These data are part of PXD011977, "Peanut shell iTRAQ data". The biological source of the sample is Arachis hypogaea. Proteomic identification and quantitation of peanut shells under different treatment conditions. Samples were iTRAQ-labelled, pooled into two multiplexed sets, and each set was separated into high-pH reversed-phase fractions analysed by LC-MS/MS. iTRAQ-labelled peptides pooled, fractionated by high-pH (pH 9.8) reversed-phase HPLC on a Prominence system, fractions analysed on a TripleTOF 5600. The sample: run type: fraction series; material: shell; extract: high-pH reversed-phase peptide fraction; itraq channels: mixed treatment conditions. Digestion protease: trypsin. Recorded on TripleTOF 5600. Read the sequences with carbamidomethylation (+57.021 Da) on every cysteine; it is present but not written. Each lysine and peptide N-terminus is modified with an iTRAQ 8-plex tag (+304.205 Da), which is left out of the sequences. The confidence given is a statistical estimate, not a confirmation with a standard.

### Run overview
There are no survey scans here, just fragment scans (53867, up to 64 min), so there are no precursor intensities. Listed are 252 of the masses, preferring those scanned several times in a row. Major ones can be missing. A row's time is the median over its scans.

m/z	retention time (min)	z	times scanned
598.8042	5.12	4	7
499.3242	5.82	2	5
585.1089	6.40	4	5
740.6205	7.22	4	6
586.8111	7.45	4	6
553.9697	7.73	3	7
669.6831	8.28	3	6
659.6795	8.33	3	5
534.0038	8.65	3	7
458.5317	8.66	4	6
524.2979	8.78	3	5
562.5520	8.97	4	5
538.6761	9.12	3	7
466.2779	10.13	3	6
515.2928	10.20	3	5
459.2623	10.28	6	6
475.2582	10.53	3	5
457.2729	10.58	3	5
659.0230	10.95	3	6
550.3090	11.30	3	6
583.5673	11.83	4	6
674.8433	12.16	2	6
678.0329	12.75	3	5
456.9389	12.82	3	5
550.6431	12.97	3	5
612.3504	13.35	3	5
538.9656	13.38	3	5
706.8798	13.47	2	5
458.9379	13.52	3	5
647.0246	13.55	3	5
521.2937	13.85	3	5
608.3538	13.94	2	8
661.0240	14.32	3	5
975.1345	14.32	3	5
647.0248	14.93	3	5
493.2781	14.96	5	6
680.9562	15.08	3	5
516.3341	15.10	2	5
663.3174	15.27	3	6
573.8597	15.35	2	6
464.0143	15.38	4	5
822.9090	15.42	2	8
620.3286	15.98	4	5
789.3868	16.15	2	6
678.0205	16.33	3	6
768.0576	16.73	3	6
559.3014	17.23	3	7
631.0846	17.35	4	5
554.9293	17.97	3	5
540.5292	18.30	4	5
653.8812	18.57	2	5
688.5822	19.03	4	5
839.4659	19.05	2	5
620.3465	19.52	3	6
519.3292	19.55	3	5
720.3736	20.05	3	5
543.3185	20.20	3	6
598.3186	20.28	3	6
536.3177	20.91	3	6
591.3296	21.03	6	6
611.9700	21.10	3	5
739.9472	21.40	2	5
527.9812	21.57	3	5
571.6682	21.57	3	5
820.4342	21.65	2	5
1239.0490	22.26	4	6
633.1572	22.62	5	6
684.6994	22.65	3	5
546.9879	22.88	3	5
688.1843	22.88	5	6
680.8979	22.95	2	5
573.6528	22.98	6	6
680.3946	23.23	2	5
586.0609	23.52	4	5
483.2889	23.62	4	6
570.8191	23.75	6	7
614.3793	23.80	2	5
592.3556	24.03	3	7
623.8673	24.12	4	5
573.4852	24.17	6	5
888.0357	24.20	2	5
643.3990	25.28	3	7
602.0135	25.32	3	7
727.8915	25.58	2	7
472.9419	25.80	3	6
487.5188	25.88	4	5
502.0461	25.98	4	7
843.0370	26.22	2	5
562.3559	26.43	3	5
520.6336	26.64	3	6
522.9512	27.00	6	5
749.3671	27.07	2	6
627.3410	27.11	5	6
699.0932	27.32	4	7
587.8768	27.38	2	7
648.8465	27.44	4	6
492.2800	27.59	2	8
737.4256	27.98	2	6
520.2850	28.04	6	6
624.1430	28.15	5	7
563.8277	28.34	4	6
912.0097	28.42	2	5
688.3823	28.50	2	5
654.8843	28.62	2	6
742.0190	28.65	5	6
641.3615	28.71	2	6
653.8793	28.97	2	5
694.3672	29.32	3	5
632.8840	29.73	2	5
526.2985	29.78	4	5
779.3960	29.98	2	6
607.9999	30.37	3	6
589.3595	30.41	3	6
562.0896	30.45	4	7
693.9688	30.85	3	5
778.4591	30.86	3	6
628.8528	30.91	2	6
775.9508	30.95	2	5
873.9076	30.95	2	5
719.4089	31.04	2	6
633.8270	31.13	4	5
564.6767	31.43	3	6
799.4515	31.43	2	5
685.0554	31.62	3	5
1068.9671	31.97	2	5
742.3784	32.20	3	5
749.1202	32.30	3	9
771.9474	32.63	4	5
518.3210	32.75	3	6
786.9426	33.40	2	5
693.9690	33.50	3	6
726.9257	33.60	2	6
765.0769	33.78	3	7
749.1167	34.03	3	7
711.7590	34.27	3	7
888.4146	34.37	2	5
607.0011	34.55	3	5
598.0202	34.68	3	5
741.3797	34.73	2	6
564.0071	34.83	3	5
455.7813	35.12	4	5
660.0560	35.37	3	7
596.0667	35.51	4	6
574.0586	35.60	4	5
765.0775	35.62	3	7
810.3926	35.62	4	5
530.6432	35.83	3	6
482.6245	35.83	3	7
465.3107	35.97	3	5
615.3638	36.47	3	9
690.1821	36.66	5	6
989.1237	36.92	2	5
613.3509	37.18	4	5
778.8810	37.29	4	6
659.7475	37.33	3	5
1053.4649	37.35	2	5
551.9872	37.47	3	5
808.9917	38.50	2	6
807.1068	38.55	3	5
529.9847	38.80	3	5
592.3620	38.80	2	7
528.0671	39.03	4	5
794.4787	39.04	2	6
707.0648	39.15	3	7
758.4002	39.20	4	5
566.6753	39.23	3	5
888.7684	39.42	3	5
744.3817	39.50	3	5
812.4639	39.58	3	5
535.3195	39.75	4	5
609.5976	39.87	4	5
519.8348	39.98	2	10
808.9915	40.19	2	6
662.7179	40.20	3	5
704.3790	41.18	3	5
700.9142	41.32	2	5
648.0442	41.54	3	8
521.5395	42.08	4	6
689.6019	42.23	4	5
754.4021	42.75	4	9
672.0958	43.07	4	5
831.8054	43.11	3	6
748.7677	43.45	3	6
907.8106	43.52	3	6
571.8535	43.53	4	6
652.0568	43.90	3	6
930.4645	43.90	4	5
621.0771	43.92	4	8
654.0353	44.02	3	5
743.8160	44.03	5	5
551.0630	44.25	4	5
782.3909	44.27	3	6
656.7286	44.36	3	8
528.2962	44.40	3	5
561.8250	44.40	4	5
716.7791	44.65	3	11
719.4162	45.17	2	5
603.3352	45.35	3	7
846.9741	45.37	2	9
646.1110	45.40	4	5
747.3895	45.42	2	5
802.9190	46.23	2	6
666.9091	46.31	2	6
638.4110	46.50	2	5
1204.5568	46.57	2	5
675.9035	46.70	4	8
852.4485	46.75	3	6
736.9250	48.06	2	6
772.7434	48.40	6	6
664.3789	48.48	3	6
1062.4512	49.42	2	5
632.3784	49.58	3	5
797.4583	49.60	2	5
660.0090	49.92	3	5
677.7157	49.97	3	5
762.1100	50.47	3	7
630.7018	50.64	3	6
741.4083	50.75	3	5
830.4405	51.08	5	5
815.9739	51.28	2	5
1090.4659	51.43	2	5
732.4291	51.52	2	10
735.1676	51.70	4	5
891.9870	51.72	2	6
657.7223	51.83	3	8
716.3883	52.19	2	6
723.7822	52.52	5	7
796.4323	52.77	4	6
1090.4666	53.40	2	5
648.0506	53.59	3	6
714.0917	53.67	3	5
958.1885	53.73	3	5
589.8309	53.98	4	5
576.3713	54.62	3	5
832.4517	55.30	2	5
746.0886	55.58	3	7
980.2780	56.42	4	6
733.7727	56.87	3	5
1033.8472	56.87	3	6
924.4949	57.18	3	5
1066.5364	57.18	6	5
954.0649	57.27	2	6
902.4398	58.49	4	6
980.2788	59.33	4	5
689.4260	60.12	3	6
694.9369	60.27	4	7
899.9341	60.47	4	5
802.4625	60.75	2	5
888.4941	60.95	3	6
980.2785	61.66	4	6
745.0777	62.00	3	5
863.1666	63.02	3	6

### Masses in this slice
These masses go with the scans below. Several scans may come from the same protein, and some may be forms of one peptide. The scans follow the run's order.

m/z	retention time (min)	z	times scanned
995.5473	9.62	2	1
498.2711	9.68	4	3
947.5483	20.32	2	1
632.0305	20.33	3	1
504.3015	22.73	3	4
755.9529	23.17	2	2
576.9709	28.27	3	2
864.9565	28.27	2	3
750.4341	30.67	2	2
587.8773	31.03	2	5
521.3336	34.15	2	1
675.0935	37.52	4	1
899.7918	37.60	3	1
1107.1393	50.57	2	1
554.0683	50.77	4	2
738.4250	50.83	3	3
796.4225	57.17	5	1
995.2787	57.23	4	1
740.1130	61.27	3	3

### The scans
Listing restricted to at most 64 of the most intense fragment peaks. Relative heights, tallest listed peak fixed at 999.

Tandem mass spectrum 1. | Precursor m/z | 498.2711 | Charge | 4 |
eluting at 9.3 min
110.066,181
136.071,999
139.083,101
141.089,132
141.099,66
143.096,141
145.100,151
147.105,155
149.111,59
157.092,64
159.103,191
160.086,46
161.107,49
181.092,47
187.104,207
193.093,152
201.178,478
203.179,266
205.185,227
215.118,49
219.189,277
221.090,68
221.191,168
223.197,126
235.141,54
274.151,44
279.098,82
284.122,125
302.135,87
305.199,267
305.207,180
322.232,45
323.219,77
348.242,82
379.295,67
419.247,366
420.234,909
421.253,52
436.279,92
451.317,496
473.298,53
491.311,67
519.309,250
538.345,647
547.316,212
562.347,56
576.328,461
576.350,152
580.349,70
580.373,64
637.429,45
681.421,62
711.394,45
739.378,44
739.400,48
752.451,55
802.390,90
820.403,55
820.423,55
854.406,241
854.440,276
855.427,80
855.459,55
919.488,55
Call: NQADSVVYQTEK
Confidence: 0.90
Source protein: Uncharacterized protein (Ahy_B04g069270, A0A444ZC42)
Ion assignments:
m/z 451.317: y1
m/z 580.349: y2
m/z 681.421: y3
m/z 547.316: b2
m/z 820.403: b5
m/z 919.488: b6
m/z 562.347: y2-18
m/z 802.390: b5-18
m/z 519.309: a2

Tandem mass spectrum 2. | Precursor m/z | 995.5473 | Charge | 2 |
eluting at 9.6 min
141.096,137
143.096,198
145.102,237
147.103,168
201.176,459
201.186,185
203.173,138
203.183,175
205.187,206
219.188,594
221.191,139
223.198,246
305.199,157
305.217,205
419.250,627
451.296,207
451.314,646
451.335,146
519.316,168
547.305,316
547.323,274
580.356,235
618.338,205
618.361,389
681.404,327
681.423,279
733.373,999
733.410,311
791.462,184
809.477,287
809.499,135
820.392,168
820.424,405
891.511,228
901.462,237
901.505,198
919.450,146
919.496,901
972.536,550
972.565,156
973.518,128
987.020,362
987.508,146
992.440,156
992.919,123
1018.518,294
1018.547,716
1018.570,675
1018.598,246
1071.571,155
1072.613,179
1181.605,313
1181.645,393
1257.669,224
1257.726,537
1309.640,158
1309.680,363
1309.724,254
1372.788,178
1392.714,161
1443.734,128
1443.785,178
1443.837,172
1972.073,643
The same neutral mass as scan 1, at another charge and at about the same time. The peaks in common include that scan's b2, b6, y1 and y2.
Call: NQADSVVYQTEK
Confidence: 0.99
Source protein: Uncharacterized protein (Ahy_B04g069270, A0A444ZC42)
Ion assignments:
m/z 451.314: y1
m/z 580.356: y2
m/z 681.404: y3
m/z 809.477: y4
m/z 972.536: y5
m/z 1257.726: y8
m/z 1443.785: y10
m/z 419.250: b1
m/z 547.323: b2
m/z 618.361: b3
m/z 733.373: b4
m/z 820.424: b5
m/z 919.496: b6
m/z 1018.547: b7
m/z 1181.605: b8
m/z 1309.680: b9
m/z 791.462: y4-18
m/z 901.462: b6-18
m/z 1392.714: b10-18
m/z 519.316: a2
m/z 987.020: precursor-17^2
m/z 305.217: tag ion

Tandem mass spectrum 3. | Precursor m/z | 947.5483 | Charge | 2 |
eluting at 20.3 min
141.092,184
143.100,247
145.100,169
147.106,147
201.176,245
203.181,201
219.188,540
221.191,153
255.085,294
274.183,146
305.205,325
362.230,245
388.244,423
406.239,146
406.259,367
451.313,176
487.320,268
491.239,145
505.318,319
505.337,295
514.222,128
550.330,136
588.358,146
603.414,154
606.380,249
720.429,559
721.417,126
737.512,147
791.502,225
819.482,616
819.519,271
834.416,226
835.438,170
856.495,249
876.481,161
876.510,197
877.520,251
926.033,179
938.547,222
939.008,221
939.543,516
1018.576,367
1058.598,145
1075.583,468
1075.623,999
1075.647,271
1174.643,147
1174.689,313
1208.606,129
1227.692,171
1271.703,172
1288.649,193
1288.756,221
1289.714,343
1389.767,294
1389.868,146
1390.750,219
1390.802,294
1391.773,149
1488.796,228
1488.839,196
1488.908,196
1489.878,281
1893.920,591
Call: TVTNVGPANSVYIVR
Confidence: 0.99
Source protein: Subtilisin-like protease SBT1.6 (Ahy_A03g016429, A0A445E371)
Ion assignments:
m/z 274.183: y2
m/z 550.330: y4
m/z 1018.576: y9
m/z 1075.583: y10
m/z 1174.643: y11
m/z 1389.767: y13
m/z 1488.796: y14
m/z 406.259: b1
m/z 505.337: b2
m/z 606.380: b3
m/z 720.429: b4
m/z 819.482: b5
m/z 876.510: b6
m/z 487.320: b2-18
m/z 588.358: b3-18
m/z 938.547: precursor-18^2
m/z 939.008: precursor-17^2

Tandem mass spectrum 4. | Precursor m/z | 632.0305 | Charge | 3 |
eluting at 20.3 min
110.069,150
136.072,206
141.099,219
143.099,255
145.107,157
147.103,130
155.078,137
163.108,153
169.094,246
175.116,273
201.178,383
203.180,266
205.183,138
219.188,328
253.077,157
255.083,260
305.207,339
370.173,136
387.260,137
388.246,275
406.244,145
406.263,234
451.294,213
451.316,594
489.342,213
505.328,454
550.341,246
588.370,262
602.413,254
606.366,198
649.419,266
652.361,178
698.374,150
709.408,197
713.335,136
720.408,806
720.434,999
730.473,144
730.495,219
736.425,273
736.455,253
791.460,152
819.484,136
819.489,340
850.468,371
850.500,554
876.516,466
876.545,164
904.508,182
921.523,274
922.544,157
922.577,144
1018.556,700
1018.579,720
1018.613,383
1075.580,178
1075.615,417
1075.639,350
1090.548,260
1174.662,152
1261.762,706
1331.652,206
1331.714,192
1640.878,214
Same neutral mass as scan 3, in a different charge state and at about the same time. The peaks in common include that scan's b2, b3, b5, b6, y4, y9, y10 and y11.
Call: TVTNVGPANSVYIVR
Confidence: 0.99
Source protein: Subtilisin-like protease SBT1.6 (Ahy_A03g016429, A0A445E371)
Ion assignments:
m/z 175.116: y1
m/z 550.341: y4
m/z 736.425: y6
m/z 850.468: y7
m/z 921.523: y8
m/z 1018.579: y9
m/z 1075.580: y10
m/z 1174.662: y11
m/z 406.263: b1
m/z 505.328: b2
m/z 606.366: b3
m/z 720.408: b4
m/z 819.489: b5
m/z 876.516: b6
m/z 588.370: b3-18
m/z 370.173: int. PANS

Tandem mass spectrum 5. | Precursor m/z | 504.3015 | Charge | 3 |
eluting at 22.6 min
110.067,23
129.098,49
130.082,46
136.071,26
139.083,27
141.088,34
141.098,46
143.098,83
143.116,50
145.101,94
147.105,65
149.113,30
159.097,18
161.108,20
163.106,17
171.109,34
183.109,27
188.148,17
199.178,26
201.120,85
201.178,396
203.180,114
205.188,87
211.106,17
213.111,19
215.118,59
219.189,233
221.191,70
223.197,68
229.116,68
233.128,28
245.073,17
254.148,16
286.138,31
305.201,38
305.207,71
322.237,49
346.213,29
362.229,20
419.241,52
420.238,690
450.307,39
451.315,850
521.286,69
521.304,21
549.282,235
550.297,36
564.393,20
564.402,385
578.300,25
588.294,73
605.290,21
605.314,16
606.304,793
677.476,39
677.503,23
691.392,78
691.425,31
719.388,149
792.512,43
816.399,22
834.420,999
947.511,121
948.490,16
Call: DEGIDLLK
Confidence: 0.99
Source protein: Uncharacterized protein (Ahy_B04g069270, A0A444ZC42)
Ion assignments:
m/z 451.315: y1
m/z 564.402: y2
m/z 677.476: y3
m/z 792.512: y4
m/z 420.238: b1
m/z 549.282: b2
m/z 606.304: b3
m/z 719.388: b4
m/z 834.420: b5
m/z 947.511: b6
m/z 588.294: b3-18
m/z 816.399: b5-18
m/z 521.286: a2
m/z 578.300: a3
m/z 691.392: a4
m/z 229.116: int. ID
m/z 286.138: int. GID

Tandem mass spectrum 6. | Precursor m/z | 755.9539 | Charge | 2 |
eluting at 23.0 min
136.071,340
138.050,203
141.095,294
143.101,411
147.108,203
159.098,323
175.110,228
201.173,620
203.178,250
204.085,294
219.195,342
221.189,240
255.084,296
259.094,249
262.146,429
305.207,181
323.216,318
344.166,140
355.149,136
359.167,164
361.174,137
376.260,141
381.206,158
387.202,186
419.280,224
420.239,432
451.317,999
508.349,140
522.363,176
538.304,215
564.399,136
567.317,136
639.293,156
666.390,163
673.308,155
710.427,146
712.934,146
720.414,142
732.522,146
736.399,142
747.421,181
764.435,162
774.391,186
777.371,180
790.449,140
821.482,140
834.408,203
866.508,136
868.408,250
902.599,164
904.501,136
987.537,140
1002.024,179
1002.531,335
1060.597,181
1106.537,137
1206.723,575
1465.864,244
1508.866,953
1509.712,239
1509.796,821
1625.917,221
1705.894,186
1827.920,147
Same neutral mass as scan 5, at another charge and at about the same time. Recurring here: scan 5's b1, b5, y1 and y2.
Call: DEGIDLLK
Confidence: 0.90
Source protein: Uncharacterized protein (Ahy_B04g069270, A0A444ZC42)
Ion assignments:
m/z 451.317: y1
m/z 564.399: y2
m/z 420.239: b1
m/z 834.408: b5
m/z 1060.597: b7

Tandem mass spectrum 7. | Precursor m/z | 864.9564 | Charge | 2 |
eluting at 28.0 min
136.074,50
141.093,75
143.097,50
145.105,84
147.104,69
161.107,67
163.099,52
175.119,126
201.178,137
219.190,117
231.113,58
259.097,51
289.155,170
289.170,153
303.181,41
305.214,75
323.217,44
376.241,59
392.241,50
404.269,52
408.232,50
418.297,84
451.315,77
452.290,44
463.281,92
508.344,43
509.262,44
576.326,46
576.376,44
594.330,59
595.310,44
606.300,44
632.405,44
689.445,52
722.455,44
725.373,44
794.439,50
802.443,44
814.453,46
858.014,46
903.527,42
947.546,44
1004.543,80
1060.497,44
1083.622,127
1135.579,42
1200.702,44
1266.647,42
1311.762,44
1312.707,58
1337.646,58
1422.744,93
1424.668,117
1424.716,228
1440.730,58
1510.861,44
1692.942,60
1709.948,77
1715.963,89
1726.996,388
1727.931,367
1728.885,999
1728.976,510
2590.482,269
Call: SAMMTTATILDNR
Confidence: 0.90
Source protein: Subtilisin-like protease SBT1.6 (Ahy_A03g016429, A0A445E371)
Ion assignments:
m/z 175.119: y1
m/z 802.443: y7
m/z 1004.543: y9
m/z 1135.579: y10
m/z 1337.646: y12
m/z 392.241: b1
m/z 463.281: b2
m/z 594.330: b3
m/z 725.373: b4
m/z 1440.730: b11
m/z 1422.744: b11-18
m/z 1728.885: precursor
m/z 305.214: tag ion

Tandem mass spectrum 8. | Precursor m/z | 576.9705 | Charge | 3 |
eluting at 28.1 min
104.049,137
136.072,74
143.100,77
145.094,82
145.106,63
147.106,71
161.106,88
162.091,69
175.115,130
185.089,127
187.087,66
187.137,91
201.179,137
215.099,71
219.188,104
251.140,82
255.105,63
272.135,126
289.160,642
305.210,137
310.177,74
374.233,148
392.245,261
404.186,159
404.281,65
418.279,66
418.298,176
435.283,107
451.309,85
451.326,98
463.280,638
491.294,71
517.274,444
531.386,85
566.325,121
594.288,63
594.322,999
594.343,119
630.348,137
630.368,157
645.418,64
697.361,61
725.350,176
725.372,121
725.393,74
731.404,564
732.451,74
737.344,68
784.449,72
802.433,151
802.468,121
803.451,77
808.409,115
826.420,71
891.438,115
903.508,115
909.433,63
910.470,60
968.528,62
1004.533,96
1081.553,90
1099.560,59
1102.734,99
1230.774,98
The same neutral mass as scan 7, at another charge and at about the same time. Recurring here: scan 7's b1, b2, b3, b4, y7 and y9.
Call: SAMMTTATILDNR
Confidence: 0.99
Source protein: Subtilisin-like protease SBT1.6 (Ahy_A03g016429, A0A445E371)
Ion assignments:
m/z 289.160: y2
m/z 404.186: y3
m/z 517.274: y4
m/z 630.348: y5
m/z 731.404: y6
m/z 802.433: y7
m/z 1004.533: y9
m/z 392.245: b1
m/z 463.280: b2
m/z 594.322: b3
m/z 725.372: b4
m/z 826.420: b5
m/z 1099.560: b8
m/z 272.135: y2-17
m/z 808.409: b5-18
m/z 909.433: b6-18
m/z 1081.553: b8-18
m/z 435.283: a2
m/z 566.325: a3
m/z 305.210: tag ion

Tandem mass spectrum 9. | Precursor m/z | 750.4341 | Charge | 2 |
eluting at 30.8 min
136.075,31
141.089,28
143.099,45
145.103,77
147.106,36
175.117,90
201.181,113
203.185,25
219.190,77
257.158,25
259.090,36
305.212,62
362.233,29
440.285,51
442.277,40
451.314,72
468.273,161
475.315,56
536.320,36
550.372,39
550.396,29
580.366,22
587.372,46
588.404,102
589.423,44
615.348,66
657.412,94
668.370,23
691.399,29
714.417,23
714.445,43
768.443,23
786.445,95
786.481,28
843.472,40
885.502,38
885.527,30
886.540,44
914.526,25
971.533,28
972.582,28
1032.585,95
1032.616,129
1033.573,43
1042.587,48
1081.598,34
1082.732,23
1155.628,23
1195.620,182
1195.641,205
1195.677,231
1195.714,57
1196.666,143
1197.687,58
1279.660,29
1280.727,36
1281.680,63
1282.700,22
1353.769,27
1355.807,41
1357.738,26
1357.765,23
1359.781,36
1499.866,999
Call: unknown

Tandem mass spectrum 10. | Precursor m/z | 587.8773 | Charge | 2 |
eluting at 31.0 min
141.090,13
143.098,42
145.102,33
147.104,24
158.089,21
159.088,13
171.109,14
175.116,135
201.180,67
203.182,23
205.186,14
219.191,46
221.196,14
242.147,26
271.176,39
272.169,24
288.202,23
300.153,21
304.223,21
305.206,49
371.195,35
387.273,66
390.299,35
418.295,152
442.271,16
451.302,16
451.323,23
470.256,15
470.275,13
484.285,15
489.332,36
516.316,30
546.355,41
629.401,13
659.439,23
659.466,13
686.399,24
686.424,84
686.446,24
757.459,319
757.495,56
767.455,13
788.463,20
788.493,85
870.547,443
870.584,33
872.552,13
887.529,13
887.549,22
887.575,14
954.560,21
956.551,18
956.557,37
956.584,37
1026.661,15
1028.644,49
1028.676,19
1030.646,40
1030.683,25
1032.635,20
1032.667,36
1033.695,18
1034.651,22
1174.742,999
Call: IAGLEVLR
Confidence: 0.99
Source protein: Uncharacterized protein (Ahy_B04g069270, A0A444ZC42)
Ion assignments:
m/z 175.116: y1
m/z 288.202: y2
m/z 387.273: y3
m/z 516.316: y4
m/z 629.401: y5
m/z 686.424: y6
m/z 757.459: y7
m/z 418.295: b1
m/z 489.332: b2
m/z 546.355: b3
m/z 659.439: b4
m/z 788.493: b5
m/z 887.549: b6
m/z 271.176: y2-17
m/z 390.299: a1
m/z 1174.742: precursor
m/z 300.153: int. GLE
m/z 371.195: int. AGLE

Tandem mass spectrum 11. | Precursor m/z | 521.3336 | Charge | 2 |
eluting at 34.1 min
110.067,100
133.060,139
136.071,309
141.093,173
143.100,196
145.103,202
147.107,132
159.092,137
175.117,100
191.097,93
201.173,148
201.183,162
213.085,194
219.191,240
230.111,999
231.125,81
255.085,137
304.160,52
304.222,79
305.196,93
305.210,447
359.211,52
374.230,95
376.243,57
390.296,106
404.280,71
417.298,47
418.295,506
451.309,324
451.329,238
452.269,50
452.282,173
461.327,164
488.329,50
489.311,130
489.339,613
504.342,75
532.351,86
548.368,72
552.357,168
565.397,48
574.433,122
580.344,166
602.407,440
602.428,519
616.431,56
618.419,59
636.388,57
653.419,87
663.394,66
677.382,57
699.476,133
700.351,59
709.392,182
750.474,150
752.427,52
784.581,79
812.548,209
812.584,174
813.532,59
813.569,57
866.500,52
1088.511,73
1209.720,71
Call: LALPLPN
Confidence: 0.99
Source protein: Protein kinase domain-containing protein (Ahy_B04g068938, A0A444ZBC2)
Ion assignments:
m/z 133.060: y1
m/z 230.111: y2
m/z 418.295: b1
m/z 489.339: b2
m/z 602.428: b3
m/z 699.476: b4
m/z 812.548: b5
m/z 213.085: y2-17
m/z 390.296: a1
m/z 574.433: a3
m/z 305.210: tag ion

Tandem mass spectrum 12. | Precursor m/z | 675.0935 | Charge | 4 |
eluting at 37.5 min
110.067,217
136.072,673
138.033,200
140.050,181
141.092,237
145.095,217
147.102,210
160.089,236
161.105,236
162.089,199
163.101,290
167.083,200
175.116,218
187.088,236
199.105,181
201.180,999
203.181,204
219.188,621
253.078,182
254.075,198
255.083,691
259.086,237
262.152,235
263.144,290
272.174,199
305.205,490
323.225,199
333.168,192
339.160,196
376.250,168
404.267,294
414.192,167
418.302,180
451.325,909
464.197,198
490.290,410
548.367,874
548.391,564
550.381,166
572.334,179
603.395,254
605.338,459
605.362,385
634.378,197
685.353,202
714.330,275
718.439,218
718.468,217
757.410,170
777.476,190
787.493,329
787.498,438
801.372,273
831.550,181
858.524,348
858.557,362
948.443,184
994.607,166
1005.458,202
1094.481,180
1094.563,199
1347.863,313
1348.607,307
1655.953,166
Call: VSNLLYVDQPTGTGFSYSSDSR
Confidence: 0.60
Next best: none of these - 0.40
Source protein: a variant or close relative of Carboxypeptidase (Ahy_B08g094020, A0A444Y7W6), if the peptide is right
Ion assignments:
m/z 175.116: y1
m/z 262.152: y2
m/z 605.362: b3
m/z 718.439: b4
m/z 994.607: b6

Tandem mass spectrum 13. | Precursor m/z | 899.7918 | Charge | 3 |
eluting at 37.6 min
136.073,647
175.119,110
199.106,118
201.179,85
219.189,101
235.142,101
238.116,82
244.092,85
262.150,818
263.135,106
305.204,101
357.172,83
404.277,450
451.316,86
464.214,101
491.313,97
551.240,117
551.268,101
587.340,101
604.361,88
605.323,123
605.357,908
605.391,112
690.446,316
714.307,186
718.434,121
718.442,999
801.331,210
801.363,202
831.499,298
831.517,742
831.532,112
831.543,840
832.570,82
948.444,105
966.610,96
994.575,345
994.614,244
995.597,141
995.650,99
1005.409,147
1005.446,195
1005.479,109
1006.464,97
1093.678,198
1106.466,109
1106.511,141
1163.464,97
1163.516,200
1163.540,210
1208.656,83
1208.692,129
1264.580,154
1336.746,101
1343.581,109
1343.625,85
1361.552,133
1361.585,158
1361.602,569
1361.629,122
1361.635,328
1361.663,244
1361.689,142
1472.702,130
Call: VSNLLYVDQPTGTGFSYSSDSR
Confidence: 0.99
Source protein: a variant or close relative of Carboxypeptidase (Ahy_B08g094020, A0A444Y7W6)
Ion assignments:
m/z 175.119: y1
m/z 262.150: y2
m/z 464.214: y4
m/z 551.240: y5
m/z 714.307: y6
m/z 801.331: y7
m/z 1005.409: y9
m/z 1106.466: y10
m/z 1163.516: y11
m/z 1361.602: y13
m/z 404.277: b1
m/z 491.313: b2
m/z 605.357: b3
m/z 718.442: b4
m/z 831.517: b5
m/z 994.575: b6
m/z 1093.678: b7
m/z 1208.692: b8
m/z 1336.746: b9
m/z 1343.581: y13-18
m/z 587.340: b3-18
m/z 690.446: a4
m/z 244.092: int. DQ
m/z 136.073: imm. Y

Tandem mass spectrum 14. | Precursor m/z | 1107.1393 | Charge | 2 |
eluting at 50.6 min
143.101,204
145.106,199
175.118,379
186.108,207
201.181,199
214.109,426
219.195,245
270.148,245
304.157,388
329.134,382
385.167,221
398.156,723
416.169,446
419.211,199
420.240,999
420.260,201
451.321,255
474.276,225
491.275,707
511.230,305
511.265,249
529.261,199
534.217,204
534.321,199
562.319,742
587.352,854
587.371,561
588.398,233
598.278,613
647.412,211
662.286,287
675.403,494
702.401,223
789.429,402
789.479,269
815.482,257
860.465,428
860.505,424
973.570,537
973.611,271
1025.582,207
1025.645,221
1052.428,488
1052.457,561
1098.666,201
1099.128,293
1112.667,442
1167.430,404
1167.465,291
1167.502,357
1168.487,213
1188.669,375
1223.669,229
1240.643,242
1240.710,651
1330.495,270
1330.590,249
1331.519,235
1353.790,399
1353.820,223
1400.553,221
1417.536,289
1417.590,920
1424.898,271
Call: DAALNAIQSPLLDIGIER
Confidence: 0.99
Source protein: Uncharacterized protein (Ahy_A06g028190, A0A445CQH5)
Ion assignments:
m/z 175.118: y1
m/z 304.157: y2
m/z 474.276: y4
m/z 587.352: y5
m/z 1025.582: y9
m/z 1240.710: y11
m/z 1353.790: y12
m/z 420.240: b1
m/z 491.275: b2
m/z 562.319: b3
m/z 675.403: b4
m/z 789.429: b5
m/z 860.465: b6
m/z 973.570: b7
m/z 1188.669: b9
m/z 1223.669: y11-17
m/z 534.321: a3

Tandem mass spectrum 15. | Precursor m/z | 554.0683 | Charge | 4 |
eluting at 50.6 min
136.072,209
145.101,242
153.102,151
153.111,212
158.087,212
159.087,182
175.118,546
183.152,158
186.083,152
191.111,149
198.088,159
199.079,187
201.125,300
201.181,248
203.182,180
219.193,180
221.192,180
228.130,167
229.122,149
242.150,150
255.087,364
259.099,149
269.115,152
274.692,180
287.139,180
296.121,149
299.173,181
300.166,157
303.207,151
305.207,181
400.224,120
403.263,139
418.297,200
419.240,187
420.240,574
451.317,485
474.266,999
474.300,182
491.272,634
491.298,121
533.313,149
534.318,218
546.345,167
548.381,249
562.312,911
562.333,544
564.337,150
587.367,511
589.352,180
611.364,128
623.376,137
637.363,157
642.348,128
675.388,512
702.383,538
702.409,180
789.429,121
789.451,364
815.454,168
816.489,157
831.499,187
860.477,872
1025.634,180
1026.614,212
Same neutral mass as scan 14, in a different charge state and at about the same time. Shared peaks include that scan's b1, b2, b3, b4, b6, y1 and y4.
Call: DAALNAIQSPLLDIGIER
Confidence: 0.99
Source protein: Uncharacterized protein (Ahy_A06g028190, A0A445CQH5)
Ion assignments:
m/z 175.118: y1
m/z 474.266: y4
m/z 702.383: y6
m/z 815.454: y7
m/z 420.240: b1
m/z 491.272: b2
m/z 562.312: b3
m/z 675.388: b4
m/z 789.451: b5
m/z 860.477: b6
m/z 287.139: y2-17
m/z 400.224: y3-17
m/z 229.122: y4-17^2
m/z 534.318: a3
m/z 242.150: int. IQ
m/z 299.173: int. ALN

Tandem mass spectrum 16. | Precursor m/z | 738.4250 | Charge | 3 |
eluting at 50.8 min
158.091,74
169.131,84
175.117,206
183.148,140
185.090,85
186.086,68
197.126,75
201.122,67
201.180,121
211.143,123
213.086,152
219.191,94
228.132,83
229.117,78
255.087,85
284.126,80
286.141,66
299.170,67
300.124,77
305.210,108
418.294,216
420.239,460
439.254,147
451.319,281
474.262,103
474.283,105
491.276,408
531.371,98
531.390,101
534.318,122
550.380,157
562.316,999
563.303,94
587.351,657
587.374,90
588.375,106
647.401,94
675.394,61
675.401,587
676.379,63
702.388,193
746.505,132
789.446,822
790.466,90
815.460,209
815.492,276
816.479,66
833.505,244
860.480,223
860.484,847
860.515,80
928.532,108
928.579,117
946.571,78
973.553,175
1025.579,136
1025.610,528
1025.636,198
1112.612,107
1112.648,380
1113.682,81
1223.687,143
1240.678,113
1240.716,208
Same neutral mass as scan 15, in a different charge state and at about the same time. Recurring here: scan 15's b3, b4, b5, b6, y1, y4, y6 and y7.
Call: DAALNAIQSPLLDIGIER
Confidence: 0.99
Source protein: Uncharacterized protein (Ahy_A06g028190, A0A445CQH5)
Ion assignments:
m/z 175.117: y1
m/z 474.262: y4
m/z 587.351: y5
m/z 702.388: y6
m/z 815.460: y7
m/z 928.532: y8
m/z 1025.610: y9
m/z 1112.648: y10
m/z 1240.678: y11
m/z 420.239: b1
m/z 491.276: b2
m/z 562.316: b3
m/z 675.401: b4
m/z 789.446: b5
m/z 860.480: b6
m/z 973.553: b7
m/z 158.091: y1-17
m/z 1223.687: y11-17
m/z 534.318: a3
m/z 647.401: a4
m/z 183.148: int. PL-28
m/z 185.090: int. SP
m/z 186.086: int. NA
m/z 201.122: int. LD-28
m/z 211.143: int. PL
m/z 228.132: int. LN
m/z 229.117: int. LD
m/z 286.141: int. DIG
m/z 299.170: int. ALN
m/z 439.254: int. PLLD

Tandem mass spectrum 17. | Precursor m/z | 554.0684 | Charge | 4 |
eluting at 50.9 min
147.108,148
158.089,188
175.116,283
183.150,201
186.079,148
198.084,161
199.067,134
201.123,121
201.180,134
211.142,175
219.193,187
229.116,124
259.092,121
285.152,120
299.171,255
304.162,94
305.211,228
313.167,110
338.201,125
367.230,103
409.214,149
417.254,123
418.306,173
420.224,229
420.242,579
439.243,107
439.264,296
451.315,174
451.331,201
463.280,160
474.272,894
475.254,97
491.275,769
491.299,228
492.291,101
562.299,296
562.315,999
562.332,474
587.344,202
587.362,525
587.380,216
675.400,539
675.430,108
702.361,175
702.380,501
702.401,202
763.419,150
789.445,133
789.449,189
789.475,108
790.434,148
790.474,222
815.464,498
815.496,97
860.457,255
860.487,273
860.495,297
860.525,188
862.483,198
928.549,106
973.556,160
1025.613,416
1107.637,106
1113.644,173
Same precursor as scan 15 and at about the same time. The peaks in common include scan 15's b3, b4, b5, b6, y1, y4, y6 and y7.
Call: DAALNAIQSPLLDIGIER
Confidence: 0.99
Source protein: Uncharacterized protein (Ahy_A06g028190, A0A445CQH5)
Ion assignments:
m/z 175.116: y1
m/z 304.162: y2
m/z 417.254: y3
m/z 474.272: y4
m/z 587.344: y5
m/z 702.380: y6
m/z 815.464: y7
m/z 928.549: y8
m/z 1025.613: y9
m/z 420.242: b1
m/z 491.275: b2
m/z 562.315: b3
m/z 675.400: b4
m/z 789.445: b5
m/z 860.487: b6
m/z 973.556: b7
m/z 158.089: y1-17
m/z 463.280: a2
m/z 299.171: int. ALN
m/z 305.211: tag ion

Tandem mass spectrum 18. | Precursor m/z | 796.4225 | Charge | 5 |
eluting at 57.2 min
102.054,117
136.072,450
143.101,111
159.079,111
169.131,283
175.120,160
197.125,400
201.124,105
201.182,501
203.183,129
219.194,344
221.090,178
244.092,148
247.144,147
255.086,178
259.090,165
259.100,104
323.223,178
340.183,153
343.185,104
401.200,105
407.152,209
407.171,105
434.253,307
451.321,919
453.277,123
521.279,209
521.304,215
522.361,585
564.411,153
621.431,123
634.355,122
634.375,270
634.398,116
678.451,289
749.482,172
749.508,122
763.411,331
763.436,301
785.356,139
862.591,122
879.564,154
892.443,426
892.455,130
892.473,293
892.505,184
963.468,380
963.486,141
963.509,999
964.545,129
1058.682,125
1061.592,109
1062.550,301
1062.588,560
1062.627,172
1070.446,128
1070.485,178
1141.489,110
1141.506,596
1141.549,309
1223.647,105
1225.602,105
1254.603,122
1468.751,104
Call: ESIEEAVYGADMVFVTAGMGGGTGTGGAPVIAGVAK
Confidence: 0.90
Source protein: Uncharacterized protein (Ahy_A06g028190, A0A445CQH5)
Ion assignments:
m/z 451.321: y1
m/z 522.361: y2
m/z 621.431: y3
m/z 678.451: y4
m/z 749.482: y5
m/z 1058.682: y8
m/z 434.253: b1
m/z 521.279: b2
m/z 634.375: b3
m/z 763.411: b4
m/z 892.455: b5
m/z 963.486: b6
m/z 1062.550: b7
m/z 1225.602: b8
m/z 244.092: int. GAD
m/z 407.152: int. YGAD
m/z 102.054: imm. E

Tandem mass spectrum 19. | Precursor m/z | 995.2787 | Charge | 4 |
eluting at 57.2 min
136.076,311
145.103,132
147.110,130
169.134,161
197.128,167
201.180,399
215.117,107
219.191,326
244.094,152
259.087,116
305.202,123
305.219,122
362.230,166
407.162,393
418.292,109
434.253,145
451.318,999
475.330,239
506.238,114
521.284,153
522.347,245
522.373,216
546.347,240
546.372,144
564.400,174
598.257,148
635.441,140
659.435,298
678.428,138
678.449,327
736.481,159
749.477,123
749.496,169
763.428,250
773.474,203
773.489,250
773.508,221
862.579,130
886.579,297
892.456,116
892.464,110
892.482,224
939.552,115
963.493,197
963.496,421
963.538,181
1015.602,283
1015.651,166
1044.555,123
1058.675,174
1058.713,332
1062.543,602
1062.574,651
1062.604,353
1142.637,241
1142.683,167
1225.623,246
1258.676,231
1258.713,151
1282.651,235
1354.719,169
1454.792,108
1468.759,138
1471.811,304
Same neutral mass as scan 18, at another charge and at about the same time. Recurring here: that scan's b4, b5, b6, b8, y1, y4, y5 and y8.
Call: ESIEEAVYGADMVFVTAGMGGGTGTGGAPVIAGVAK
Confidence: 0.90
Source protein: Uncharacterized protein (Ahy_A06g028190, A0A445CQH5)
Ion assignments:
m/z 451.318: y1
m/z 522.347: y2
m/z 678.449: y4
m/z 749.477: y5
m/z 862.579: y6
m/z 1058.675: y8
m/z 434.253: b1
m/z 521.284: b2
m/z 763.428: b4
m/z 892.456: b5
m/z 963.493: b6
m/z 1062.574: b7
m/z 1225.623: b8
m/z 1282.651: b9
m/z 1044.555: b7-18
m/z 244.094: int. GAD
m/z 136.076: imm. Y
Looks chimeric with: GIALNLENENVGIVVFGSDTAIK (3+, m/z 994.58): y2 564.400, y3 635.441, b4 659.435, y4 736.481, b7 1015.602, y8 1142.637, b11 1471.811

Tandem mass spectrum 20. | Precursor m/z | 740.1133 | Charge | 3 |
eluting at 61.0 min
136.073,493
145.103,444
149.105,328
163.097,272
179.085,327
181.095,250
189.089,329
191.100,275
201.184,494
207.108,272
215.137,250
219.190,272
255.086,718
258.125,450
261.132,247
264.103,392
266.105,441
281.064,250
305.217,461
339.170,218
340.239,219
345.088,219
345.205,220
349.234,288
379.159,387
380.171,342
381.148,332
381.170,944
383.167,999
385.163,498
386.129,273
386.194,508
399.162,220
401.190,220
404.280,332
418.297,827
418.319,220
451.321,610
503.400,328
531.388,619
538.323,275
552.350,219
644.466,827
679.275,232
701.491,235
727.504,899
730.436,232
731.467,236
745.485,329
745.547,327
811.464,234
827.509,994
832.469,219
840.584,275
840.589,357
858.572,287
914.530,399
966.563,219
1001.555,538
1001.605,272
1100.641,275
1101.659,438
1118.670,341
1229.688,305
Call: LLLTLMEVSSPTIIVER
Confidence: 0.99
Source protein: TOG domain-containing protein (Ahy_B02g059124, A0A445AG87)
Ion assignments:
m/z 730.436: y6
m/z 827.509: y7
m/z 914.530: y8
m/z 1001.555: y9
m/z 1100.641: y10
m/z 1229.688: y11
m/z 418.297: b1
m/z 531.388: b2
m/z 644.466: b3
m/z 1118.670: b7
m/z 727.504: b4-18
m/z 840.584: b5-18

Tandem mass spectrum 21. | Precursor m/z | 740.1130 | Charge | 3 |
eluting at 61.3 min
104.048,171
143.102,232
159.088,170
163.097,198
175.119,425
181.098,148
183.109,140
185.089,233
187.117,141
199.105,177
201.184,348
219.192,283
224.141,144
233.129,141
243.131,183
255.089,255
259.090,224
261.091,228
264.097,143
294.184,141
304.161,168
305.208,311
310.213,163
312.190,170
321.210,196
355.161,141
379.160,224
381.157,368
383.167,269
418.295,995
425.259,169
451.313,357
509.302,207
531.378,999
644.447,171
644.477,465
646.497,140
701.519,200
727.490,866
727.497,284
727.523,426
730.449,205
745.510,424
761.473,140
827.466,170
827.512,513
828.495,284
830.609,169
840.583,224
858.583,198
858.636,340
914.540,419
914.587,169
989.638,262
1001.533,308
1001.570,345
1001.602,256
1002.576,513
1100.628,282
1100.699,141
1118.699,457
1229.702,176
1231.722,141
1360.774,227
Same precursor as scan 20 and at about the same time. Shared peaks include that scan's b1, b2, b3, y6, y7, y8, y9 and y10.
Call: LLLTLMEVSSPTIIVER
Confidence: 0.99
Source protein: TOG domain-containing protein (Ahy_B02g059124, A0A445AG87)
Ion assignments:
m/z 175.119: y1
m/z 304.161: y2
m/z 730.449: y6
m/z 827.512: y7
m/z 914.540: y8
m/z 1001.570: y9
m/z 1100.628: y10
m/z 418.295: b1
m/z 531.378: b2
m/z 644.477: b3
m/z 745.510: b4
m/z 858.583: b5
m/z 989.638: b6
m/z 1118.699: b7
m/z 727.497: b4-18
m/z 840.583: b5-18
m/z 312.190: int. PTI

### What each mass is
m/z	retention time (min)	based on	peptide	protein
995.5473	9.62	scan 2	NQADSVVYQTEK	Uncharacterized protein (A0A444ZC42)
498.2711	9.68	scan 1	NQADSVVYQTEK	Uncharacterized protein (A0A444ZC42)
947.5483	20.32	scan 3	TVTNVGPANSVYIVR	Subtilisin-like protease SBT1.6 (A0A445E371)
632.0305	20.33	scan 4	TVTNVGPANSVYIVR	Subtilisin-like protease SBT1.6 (A0A445E371)
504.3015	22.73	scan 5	DEGIDLLK	Uncharacterized protein (A0A444ZC42)
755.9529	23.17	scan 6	DEGIDLLK	Uncharacterized protein (A0A444ZC42)
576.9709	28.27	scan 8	SAMMTTATILDNR	Subtilisin-like protease SBT1.6 (A0A445E371)
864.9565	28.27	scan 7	SAMMTTATILDNR	Subtilisin-like protease SBT1.6 (A0A445E371)
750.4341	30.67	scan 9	unknown	-
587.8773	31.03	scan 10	IAGLEVLR	Uncharacterized protein (A0A444ZC42)
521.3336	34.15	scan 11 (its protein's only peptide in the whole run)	LALPLPN	Protein kinase domain-containing protein (A0A444ZBC2) (rests on one peptide)
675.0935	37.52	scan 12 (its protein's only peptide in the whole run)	VSNLLYVDQPTGTGFSYSSDSR (uncertain)	a variant or close relative of Carboxypeptidase (A0A444Y7W6), if the peptide is right (rests on one peptide)
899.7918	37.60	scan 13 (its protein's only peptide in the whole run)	VSNLLYVDQPTGTGFSYSSDSR	a variant or close relative of Carboxypeptidase (A0A444Y7W6) (rests on one peptide)
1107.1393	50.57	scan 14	DAALNAIQSPLLDIGIER	Uncharacterized protein (A0A445CQH5)
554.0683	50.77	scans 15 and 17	DAALNAIQSPLLDIGIER	Uncharacterized protein (A0A445CQH5)
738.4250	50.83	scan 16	DAALNAIQSPLLDIGIER	Uncharacterized protein (A0A445CQH5)
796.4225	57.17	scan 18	ESIEEAVYGADMVFVTAGMGGGTGTGGAPVIAGVAK	Uncharacterized protein (A0A445CQH5)
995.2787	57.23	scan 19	ESIEEAVYGADMVFVTAGMGGGTGTGGAPVIAGVAK	Uncharacterized protein (A0A445CQH5)
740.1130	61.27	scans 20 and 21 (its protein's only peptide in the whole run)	LLLTLMEVSSPTIIVER	TOG domain-containing protein (A0A445AG87) (rests on one peptide)

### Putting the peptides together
- Scans 1, 2, 5, 6 and 10: 3 peptides of Uncharacterized protein (Ahy_B04g069270, A0A444ZC42). These scans cover residues 227-234, 309-316 and 599-610 of its 842 residues.
- Scans 3, 4, 7 and 8: 2 peptides of Subtilisin-like protease SBT1.6 (Ahy_A03g016429, A0A445E371). These scans cover residues 581-593 and 693-707 of its 779 residues.
- Scans 14, 15, 16, 17, 18 and 19: 2 peptides of Uncharacterized protein (Ahy_A06g028190, A0A445CQH5). These scans cover residues 195-230 and 347-364 of its 477 residues.